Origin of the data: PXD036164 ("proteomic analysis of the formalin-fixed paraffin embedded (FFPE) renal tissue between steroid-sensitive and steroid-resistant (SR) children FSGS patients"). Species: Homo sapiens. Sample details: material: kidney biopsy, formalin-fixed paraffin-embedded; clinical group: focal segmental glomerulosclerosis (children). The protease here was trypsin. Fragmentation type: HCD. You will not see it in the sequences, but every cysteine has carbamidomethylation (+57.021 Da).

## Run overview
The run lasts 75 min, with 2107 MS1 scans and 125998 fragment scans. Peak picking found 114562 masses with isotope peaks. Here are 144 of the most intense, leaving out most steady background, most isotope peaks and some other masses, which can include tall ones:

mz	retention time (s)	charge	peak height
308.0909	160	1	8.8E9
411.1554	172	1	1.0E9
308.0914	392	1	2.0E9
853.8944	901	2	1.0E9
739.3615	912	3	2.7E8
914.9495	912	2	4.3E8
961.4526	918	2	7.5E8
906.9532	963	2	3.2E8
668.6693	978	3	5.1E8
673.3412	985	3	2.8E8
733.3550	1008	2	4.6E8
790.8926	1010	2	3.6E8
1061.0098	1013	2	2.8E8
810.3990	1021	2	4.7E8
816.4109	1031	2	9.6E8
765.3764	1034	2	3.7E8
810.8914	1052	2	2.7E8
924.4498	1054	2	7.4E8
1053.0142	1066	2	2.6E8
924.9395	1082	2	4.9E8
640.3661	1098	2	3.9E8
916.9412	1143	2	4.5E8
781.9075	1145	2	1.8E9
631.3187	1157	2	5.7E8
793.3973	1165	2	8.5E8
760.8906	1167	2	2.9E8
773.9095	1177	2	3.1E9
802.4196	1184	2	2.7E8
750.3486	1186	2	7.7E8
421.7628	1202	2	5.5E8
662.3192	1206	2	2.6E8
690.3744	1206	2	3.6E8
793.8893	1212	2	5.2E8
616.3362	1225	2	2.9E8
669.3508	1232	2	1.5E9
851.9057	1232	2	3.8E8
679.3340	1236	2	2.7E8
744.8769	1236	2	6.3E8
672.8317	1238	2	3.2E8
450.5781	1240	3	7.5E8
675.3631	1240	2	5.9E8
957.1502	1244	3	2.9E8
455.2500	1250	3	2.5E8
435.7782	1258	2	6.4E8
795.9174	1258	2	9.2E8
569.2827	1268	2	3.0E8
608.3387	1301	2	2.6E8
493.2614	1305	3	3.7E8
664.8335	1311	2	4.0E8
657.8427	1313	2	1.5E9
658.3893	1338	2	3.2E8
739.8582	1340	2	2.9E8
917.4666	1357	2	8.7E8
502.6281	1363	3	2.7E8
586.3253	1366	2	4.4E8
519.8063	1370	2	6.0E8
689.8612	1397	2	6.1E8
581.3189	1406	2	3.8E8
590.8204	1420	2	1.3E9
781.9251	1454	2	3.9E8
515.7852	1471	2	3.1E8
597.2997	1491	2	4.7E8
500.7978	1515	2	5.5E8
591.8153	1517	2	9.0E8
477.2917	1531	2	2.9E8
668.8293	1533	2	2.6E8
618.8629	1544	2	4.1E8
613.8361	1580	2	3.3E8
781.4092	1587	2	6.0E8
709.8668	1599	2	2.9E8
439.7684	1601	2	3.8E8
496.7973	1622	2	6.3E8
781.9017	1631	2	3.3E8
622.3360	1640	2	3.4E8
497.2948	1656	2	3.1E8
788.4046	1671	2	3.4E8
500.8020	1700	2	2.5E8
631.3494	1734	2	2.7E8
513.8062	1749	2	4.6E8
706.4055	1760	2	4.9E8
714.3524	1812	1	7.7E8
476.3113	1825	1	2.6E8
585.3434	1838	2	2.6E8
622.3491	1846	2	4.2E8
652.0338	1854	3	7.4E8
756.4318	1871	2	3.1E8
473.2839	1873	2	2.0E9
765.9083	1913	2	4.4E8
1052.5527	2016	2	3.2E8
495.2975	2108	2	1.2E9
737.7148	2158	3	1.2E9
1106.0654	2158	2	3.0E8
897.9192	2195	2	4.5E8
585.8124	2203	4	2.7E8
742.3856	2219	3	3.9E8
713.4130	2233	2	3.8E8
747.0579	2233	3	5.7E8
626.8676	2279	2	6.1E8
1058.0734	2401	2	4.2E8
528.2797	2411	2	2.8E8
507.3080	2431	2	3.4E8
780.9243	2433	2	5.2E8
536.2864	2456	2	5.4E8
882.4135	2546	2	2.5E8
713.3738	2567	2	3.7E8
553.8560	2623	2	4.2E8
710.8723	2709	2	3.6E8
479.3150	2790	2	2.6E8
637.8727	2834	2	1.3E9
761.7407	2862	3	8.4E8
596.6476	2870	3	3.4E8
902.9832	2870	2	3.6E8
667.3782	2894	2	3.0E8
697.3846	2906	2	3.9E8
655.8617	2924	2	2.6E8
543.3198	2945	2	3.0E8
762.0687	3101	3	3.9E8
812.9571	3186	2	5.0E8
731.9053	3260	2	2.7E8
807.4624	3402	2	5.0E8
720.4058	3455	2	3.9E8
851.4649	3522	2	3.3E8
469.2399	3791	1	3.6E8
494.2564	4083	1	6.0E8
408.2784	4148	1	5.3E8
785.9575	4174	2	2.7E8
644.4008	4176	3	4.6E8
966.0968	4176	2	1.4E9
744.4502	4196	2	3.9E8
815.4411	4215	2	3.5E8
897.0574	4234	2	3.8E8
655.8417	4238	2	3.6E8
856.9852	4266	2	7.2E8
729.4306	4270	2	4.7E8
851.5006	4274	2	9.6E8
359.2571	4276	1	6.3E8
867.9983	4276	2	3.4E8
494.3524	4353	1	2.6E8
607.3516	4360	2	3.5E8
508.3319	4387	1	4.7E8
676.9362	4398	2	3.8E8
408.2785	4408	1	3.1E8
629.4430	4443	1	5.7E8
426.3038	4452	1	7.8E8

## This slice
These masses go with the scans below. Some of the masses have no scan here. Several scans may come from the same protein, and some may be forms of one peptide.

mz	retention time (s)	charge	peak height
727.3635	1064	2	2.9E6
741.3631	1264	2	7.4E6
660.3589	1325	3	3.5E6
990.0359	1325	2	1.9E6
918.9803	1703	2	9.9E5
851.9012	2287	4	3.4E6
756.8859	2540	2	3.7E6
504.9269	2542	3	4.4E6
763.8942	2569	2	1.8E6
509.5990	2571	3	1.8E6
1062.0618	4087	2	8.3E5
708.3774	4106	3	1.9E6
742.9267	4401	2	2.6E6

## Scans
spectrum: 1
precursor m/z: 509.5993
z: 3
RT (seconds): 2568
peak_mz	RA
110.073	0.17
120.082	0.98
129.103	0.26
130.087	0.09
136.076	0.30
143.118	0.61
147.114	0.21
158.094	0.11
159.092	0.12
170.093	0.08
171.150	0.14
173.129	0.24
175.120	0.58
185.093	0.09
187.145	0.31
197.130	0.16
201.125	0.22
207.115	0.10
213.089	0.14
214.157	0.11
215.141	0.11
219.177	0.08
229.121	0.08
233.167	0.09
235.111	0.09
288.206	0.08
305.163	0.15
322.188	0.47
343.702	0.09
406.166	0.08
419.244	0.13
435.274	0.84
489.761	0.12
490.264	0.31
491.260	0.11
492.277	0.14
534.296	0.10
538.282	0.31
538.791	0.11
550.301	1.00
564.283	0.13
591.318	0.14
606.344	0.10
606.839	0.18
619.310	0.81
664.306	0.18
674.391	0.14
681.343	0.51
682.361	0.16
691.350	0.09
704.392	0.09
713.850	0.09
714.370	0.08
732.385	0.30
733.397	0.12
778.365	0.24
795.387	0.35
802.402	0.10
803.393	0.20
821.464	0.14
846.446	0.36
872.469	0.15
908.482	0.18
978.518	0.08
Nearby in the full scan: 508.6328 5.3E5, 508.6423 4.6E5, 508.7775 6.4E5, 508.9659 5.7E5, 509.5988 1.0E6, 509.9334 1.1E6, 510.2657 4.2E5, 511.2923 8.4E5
Proposed peptide: AK(me)FEELNMDLFR 85%
Annotated peaks:
550.301 y4
120.082 imm F
435.274 y3
619.310 b5
175.120 y1
681.343 y5
322.188 y2
846.446 b7
795.387 y6
490.264 b4
732.385 b6
778.365 y6-NH3
201.125 int. DL-CO
664.306 y5-NH3
908.482 y7
197.130 b2-NH3
305.163 y2-NH3
591.318 a5
158.094 y1-NH3
214.157 b2
714.370 b6-H2O
229.121 int. DL
406.166 int. FEE

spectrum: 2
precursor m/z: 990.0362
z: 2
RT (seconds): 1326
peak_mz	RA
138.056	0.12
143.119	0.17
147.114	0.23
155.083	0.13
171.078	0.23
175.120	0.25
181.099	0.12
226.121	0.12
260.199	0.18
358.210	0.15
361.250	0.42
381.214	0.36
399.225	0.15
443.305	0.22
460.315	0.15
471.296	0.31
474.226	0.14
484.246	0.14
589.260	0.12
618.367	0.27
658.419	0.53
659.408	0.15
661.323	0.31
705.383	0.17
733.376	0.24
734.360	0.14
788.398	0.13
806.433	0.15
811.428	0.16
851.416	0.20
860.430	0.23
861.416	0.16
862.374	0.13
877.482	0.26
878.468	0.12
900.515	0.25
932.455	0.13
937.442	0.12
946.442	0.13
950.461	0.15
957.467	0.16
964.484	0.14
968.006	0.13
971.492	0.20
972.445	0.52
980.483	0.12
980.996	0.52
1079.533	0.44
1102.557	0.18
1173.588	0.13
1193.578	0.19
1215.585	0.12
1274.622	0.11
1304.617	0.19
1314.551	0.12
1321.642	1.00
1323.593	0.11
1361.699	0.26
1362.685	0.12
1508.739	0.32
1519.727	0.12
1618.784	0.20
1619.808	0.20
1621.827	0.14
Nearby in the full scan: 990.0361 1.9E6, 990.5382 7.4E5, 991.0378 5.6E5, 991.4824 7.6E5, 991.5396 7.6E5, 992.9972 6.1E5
Proposed peptide: K(me)SQIFSTASDNQPTVTIK 90%
Annotated peaks:
1321.642 b12
658.419 y6
1079.533 b10
361.250 y3
1508.739 y14
471.296 b4
661.323 b12++
618.367 b5
877.482 b8
1361.699 y13
900.515 y8
860.430 b16++
147.114 y1
851.416 b16-H2O++
1618.784 b15
1193.578 b11
1304.617 b12-NH3
1102.557 y10
260.199 y2
705.383 b6
811.428 y15++
806.433 b7
399.225 int. PTVT
358.210 b3
460.315 y4
1621.827 y15
1173.588 y11
1519.727 b14
226.121 int. QP

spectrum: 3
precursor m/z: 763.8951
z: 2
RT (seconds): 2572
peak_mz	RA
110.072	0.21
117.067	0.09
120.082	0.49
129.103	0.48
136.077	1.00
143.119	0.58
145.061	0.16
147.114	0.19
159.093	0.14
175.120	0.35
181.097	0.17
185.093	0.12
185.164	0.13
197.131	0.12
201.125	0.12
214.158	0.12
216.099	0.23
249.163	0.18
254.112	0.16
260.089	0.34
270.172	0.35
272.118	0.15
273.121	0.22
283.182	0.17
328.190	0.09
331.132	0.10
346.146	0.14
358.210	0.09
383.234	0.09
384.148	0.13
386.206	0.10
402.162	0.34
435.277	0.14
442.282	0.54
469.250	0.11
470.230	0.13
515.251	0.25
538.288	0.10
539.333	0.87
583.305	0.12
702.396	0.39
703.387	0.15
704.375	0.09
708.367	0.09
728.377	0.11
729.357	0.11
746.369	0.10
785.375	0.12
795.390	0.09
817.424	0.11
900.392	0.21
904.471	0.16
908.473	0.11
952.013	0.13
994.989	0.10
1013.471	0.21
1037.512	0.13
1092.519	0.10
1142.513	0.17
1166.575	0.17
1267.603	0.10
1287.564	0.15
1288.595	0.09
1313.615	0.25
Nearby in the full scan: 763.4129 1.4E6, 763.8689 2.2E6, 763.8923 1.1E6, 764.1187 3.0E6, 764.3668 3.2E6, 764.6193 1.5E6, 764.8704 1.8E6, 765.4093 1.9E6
The same neutral mass as scan 1, in a different charge state and at about the same time. Recurring here: scan 1's b2, y1, y3, y6 and y7.
Proposed peptide: AK(me)FEELNMDLFR 75%
Annotated peaks:
120.082 imm F
175.120 y1
1313.615 y10
1166.575 y9
435.277 y3
1037.512 y8
197.131 b2-NH3
214.158 b2
908.473 y7
728.377 y11++
1092.519 b9
795.390 y6

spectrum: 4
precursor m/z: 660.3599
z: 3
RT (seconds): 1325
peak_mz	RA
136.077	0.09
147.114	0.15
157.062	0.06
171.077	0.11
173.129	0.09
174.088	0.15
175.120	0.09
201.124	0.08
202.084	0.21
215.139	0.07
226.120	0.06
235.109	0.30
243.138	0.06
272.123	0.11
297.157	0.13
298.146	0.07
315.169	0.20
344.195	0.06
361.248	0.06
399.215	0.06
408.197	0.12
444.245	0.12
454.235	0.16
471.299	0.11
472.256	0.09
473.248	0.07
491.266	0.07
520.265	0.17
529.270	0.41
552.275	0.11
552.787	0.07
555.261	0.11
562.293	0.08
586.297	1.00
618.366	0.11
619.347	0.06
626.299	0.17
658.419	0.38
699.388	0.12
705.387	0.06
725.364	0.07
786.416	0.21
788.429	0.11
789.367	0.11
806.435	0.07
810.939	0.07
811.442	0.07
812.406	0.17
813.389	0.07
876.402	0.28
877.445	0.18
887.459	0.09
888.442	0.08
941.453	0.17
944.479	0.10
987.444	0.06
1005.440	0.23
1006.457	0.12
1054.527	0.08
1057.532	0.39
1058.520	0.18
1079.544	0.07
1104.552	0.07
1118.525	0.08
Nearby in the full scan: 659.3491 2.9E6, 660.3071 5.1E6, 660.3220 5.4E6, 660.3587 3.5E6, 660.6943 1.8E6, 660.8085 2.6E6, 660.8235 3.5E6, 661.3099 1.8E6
Proposed peptide: K(me)SQIFSTASDNQPTVTIK 30%
Annotated peaks:
658.419 y6
147.114 y1
618.366 b5
788.429 b7-H2O
471.299 b4
806.435 b7
811.442 y15++
1079.544 b10
344.195 b6-H2O++
361.248 y3

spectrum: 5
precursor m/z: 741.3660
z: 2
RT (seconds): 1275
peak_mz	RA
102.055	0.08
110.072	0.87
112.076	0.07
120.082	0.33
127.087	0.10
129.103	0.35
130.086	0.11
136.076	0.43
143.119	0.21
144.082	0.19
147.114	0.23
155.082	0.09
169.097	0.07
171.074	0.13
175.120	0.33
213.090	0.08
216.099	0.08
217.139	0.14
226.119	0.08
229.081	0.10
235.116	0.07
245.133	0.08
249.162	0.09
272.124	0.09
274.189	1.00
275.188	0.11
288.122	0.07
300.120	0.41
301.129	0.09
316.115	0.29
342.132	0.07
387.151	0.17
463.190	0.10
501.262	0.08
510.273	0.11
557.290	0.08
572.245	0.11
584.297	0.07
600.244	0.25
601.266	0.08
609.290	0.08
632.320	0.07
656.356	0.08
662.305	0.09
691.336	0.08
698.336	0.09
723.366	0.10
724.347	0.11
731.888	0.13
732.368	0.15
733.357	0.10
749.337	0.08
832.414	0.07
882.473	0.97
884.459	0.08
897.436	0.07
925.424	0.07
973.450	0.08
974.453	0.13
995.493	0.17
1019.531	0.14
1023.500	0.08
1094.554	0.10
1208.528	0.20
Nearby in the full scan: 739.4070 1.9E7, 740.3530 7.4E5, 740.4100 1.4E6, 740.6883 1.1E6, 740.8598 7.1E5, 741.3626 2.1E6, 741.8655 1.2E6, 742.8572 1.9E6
Proposed peptide: (fo)-EAAYHPEVAPDVR 85%
Annotated peaks:
274.189 y2
882.473 y8
110.072 imm H
136.076 imm Y
300.120 b3
175.120 y1
600.244 b5
1208.528 b11
1019.531 y9
510.273 y9++
229.081 b2
463.190 b4
301.129 int. YH
272.124 a3
609.290 int. PEVAPD
501.262 y9-H2O++
213.090 int. PD
102.055 imm E
169.097 int. AP

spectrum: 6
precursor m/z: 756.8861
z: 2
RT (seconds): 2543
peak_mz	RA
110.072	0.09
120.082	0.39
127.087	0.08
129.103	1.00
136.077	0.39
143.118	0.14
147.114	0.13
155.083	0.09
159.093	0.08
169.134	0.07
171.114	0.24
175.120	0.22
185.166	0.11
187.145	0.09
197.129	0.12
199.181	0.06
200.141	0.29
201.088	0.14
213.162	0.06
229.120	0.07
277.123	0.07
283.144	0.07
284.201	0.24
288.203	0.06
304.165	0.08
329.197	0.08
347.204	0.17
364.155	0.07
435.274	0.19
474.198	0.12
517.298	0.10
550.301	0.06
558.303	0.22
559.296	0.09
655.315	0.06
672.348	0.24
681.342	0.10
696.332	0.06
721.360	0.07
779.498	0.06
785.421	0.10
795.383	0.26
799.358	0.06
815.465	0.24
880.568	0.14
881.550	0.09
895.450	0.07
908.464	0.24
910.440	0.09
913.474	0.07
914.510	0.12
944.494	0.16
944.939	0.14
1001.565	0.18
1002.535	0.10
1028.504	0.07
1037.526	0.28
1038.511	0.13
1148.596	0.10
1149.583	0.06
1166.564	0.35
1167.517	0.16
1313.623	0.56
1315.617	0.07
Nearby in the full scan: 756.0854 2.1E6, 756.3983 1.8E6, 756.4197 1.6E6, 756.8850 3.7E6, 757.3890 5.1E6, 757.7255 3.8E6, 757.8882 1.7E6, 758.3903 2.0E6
Compared with scan 1, the neutral mass is about 14.02 Da lighter. Recurring here: scan 1's y1, y3, y4, y5, y6 and y7. Shifted by that mass: scan 1's b2 to 200.141.
Proposed peptide: AKFEELNMDLFR 99%
Annotated peaks:
1313.623 y10
120.082 imm F
1166.564 y9
200.141 b2
1037.526 y8
795.383 y6
908.464 y7
175.120 y1
435.274 y3
347.204 b3
681.342 y5
329.197 b3-H2O
721.360 y11++
550.301 y4

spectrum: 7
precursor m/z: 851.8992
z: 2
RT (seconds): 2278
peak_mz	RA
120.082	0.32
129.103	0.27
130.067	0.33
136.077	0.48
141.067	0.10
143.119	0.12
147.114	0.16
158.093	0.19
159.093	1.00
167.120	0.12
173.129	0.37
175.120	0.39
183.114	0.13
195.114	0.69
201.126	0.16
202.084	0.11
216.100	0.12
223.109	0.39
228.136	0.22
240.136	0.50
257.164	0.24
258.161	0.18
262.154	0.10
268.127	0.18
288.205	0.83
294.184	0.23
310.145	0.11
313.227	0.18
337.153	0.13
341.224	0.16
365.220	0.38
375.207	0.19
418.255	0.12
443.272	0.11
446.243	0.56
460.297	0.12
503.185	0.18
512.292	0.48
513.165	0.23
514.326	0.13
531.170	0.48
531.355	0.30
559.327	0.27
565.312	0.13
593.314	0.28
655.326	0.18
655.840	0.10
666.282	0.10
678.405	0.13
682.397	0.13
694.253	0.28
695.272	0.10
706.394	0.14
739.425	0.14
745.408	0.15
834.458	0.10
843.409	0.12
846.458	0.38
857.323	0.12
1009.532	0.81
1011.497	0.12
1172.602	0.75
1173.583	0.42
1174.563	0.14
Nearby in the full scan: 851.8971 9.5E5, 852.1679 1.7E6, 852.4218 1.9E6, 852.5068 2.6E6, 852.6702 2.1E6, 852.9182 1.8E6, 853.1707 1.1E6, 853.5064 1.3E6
Proposed peptide: DYS(fo)HYYTTIQDLR 25%; alternatively (fo)-DYSHYYTTIQDLR 15%
Annotated peaks (top candidate):
288.205 y2
1009.532 y8
1172.602 y9
136.077 imm Y
175.120 y1
846.458 y7
694.253 b5
513.165 b4-H2O
158.093 y1-NH3
655.326 y10++
745.408 y6
857.323 b6

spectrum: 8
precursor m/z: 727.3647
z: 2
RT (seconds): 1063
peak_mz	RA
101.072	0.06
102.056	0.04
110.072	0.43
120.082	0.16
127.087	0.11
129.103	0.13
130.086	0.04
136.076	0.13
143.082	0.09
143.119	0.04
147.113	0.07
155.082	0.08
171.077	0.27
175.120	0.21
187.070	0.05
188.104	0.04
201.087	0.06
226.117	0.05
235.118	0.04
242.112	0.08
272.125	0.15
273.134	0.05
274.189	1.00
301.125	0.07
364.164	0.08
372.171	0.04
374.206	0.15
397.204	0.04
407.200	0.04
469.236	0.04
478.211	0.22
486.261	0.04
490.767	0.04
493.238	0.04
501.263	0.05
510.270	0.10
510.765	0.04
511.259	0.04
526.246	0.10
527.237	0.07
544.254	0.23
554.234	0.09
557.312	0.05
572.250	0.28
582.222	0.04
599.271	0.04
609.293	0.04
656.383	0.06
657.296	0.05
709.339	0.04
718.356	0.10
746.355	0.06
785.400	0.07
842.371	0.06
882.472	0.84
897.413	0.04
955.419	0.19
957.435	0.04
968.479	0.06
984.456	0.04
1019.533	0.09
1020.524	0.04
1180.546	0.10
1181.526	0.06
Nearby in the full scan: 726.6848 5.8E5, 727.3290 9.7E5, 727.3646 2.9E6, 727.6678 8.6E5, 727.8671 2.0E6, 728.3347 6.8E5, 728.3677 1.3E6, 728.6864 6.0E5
Relative to scan 5, the neutral mass is about 28.00 Da lighter. Shared peaks include scan 5's y1, y2, y8, y9 and y9++. Moved by the same mass: scan 5's b3 to 272.125, b5 to 572.250, b11 to 1180.546.
Proposed peptide: EAAYHPEVAPDVR 99%
Annotated peaks:
274.189 y2
882.472 y8
110.072 imm H
572.250 b5
544.254 a5
175.120 y1
272.125 b3
136.076 imm Y
718.356 p-H2O++
510.270 y9++
1180.546 b11
143.082 int. AA
1019.533 y9
554.234 b5-H2O
364.164 int. HPE
656.383 y6
201.087 b2
501.263 y9-H2O++
557.312 y5
609.293 int. PEVAPD
469.236 y4-NH3
897.413 b8
102.056 a1
372.171 int. AYH
486.261 y4

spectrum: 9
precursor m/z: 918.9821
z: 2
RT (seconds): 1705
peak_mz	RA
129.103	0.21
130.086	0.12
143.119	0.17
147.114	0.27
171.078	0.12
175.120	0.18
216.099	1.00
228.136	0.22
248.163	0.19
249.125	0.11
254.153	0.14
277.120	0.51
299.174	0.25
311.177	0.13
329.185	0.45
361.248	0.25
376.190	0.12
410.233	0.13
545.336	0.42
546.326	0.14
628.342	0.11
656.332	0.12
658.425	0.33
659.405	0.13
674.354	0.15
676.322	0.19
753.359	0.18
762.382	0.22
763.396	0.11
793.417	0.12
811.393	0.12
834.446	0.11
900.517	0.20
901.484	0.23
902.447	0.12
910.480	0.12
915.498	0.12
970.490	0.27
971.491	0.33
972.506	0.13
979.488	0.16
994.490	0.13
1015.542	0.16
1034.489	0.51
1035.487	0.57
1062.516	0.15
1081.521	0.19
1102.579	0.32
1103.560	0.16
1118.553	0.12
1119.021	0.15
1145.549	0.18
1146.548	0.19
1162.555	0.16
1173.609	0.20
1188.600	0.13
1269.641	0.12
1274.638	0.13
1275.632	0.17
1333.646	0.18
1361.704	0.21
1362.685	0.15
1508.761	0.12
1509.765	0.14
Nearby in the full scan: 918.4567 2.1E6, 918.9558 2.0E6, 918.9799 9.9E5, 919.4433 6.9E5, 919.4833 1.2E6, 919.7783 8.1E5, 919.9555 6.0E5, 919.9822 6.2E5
Relative to scan 2, the neutral mass is about 142.11 Da lighter. Shared peaks include that scan's y1, y3, y6, y8, y10, y11, y13 and y14. Shifted by that mass: scan 2's b3 to 216.099 (b2 here), b4 to 329.185 (b3 here).
Proposed peptide: SQIFSTASDNQPTVTIK 99%
Annotated peaks:
216.099 b2
329.185 b3
658.425 y6
1102.579 y10
147.114 y1
361.248 y3
1361.704 y13
129.103 y1-H2O
900.517 y8
1173.609 y11
1015.542 y9
1509.765 y14 isotope
1274.638 y12
311.177 b3-H2O
130.086 y1-NH3
910.480 p-NH3++
1508.761 y14
Probable co-eluting peptide: FEVQGLQPNGEEM(ox)TLK [z=2] - b2 277.120, b3 376.190, b6 674.354, y9 1034.489, y11 1275.632

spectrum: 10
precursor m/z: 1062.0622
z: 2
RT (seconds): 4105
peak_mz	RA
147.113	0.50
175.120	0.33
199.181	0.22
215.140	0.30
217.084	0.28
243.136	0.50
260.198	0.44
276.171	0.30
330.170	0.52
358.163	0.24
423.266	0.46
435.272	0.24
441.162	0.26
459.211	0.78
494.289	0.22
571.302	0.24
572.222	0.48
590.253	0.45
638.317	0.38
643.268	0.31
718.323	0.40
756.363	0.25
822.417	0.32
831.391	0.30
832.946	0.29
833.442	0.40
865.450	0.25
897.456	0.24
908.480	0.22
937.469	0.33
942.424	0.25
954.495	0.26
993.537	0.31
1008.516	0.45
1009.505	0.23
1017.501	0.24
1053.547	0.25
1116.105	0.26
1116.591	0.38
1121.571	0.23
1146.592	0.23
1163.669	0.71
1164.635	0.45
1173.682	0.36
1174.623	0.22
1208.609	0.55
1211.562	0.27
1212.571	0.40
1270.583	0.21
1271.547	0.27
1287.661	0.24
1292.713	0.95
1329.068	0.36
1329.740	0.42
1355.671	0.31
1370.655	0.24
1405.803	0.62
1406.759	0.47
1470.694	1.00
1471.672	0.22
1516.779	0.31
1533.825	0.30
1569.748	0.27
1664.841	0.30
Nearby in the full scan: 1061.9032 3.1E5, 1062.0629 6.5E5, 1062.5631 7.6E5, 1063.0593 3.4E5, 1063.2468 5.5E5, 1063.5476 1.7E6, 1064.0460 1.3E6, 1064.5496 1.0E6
Proposed peptide: TDLEMQIEGLKEELAYLK 99%
Annotated peaks:
1292.713 y11
459.211 b4
1163.669 y10
1405.803 y12
330.170 b3
147.113 y1
423.266 y3
590.253 b5
260.198 y2
833.442 y14++ isotope
1533.825 y13
831.391 b7
832.946 y14++
217.084 b2
942.424 b8-H2O
1053.547 p-NH3++
865.450 y7
1370.655 b12-NH3
358.163 int. DLE
897.456 y15++
494.289 y4

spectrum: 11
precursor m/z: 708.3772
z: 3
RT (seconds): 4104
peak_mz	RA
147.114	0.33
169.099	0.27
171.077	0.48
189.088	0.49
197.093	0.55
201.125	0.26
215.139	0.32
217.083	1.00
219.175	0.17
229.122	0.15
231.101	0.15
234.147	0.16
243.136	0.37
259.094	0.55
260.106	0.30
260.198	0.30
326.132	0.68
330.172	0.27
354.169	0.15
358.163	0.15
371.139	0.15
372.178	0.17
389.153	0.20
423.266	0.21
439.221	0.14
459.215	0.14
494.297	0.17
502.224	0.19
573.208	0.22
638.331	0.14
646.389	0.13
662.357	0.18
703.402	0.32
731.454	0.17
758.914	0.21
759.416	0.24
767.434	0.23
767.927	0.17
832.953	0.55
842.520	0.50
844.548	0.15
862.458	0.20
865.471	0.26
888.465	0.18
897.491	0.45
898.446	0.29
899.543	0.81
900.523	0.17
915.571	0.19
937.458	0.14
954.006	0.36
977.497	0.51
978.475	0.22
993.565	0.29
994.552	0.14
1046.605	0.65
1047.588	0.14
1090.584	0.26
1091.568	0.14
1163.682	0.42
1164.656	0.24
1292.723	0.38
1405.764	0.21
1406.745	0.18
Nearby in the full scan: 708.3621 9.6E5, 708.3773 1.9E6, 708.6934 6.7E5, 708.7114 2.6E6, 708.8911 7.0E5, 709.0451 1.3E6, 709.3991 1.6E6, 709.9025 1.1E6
Same neutral mass as scan 10, at another charge and at about the same time. The peaks in common include scan 10's b4, y1, y2, y3, y4, y10, y11 and y14++.
Proposed peptide: TDLEMQIEGLKEELAYLK 99%
Annotated peaks:
217.083 b2
832.953 y14++
189.088 a2
897.491 y15++
1163.682 y10
1292.723 y11
954.006 y16++
147.114 y1
703.402 y12++
260.198 y2
993.565 y8
330.172 b3
865.471 y7
759.416 y13-NH3++ isotope
767.434 y13++
423.266 y3
758.914 y13-NH3++
389.153 int. EMQ
888.465 y15-H2O++
372.178 int. EEL
494.297 y4
354.169 int. EEL-H2O
371.139 int. EMQ-H2O
358.163 int. DLE
459.215 b4

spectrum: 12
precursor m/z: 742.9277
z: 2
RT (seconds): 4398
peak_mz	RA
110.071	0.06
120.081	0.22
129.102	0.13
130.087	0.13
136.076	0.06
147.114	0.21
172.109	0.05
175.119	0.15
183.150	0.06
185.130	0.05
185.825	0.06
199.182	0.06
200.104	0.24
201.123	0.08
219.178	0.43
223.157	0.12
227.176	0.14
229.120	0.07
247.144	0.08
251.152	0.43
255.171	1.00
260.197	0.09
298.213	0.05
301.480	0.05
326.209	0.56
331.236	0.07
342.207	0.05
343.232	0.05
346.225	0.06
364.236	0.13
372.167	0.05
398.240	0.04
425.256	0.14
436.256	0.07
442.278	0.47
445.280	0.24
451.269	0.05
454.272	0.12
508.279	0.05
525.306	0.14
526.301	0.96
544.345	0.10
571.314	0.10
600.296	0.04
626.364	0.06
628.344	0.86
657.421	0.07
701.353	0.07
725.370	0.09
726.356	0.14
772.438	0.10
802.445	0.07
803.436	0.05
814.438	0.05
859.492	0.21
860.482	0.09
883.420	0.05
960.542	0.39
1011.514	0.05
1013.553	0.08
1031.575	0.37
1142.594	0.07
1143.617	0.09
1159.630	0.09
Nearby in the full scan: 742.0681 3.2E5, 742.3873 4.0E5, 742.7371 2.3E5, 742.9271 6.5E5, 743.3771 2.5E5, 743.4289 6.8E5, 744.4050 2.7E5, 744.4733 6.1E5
Proposed peptide: (fo)-ILAQATSDLVNAIK 85%
Annotated peaks:
255.171 b2
326.209 b3
960.542 y9
1031.575 y10
200.104 int. AQ
445.280 y4
147.114 y1
859.492 y8
227.176 a2
525.306 b5
129.102 y1-H2O
130.087 y1-NH3
454.272 b4
571.314 y11-H2O++
544.345 y5
1159.630 y11
260.197 y2
201.123 int. DL-CO
331.236 y3
229.120 int. DL
436.256 b4-H2O
508.279 b5-NH3
185.130 int. LA
172.109 int. AQ-CO
298.213 a3
398.240 int. LVNA

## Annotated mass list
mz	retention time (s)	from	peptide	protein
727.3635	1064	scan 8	EAAYHPEVAPDVR	TLN1
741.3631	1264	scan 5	(fo)-EAAYHPEVAPDVR	TLN1
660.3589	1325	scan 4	K(me)SQIFSTASDNQPTVTIK (only a guess)	HSPA5, if the peptide is right
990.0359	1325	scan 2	K(me)SQIFSTASDNQPTVTIK	HSPA5
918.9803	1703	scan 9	SQIFSTASDNQPTVTIK	HSPA5
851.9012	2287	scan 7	DYS(fo)HYYTTIQDLR (only a guess)	KRT19 (or a close relative), if the peptide is right
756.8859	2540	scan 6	AKFEELNMDLFR	HSPA5
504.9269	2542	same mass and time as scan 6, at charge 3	AKFEELNMDLFR	HSPA5
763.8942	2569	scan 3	AK(me)FEELNMDLFR (uncertain)	HSPA5, if the peptide is right
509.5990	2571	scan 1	AK(me)FEELNMDLFR	HSPA5
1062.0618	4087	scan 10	TDLEMQIEGLKEELAYLK	KRT19 (or a close relative)
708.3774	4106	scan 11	TDLEMQIEGLKEELAYLK	KRT19 (or a close relative)
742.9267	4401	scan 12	(fo)-ILAQATSDLVNAIK	TLN1

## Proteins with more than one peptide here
- Scans 1, 2, 6 and 9: 3 peptides of Endoplasmic reticulum chaperone BiP (HSPA5, P11021). These scans cover residues 325-336 and 447-464 of its 654 residues. Scans 3 and 4 may belong here too.
- Scans 5, 8 and 12: 2 peptides of Talin-1 (TLN1, Q9Y490). These scans cover residues 828-841 and 2221-2233 of its 2541 residues.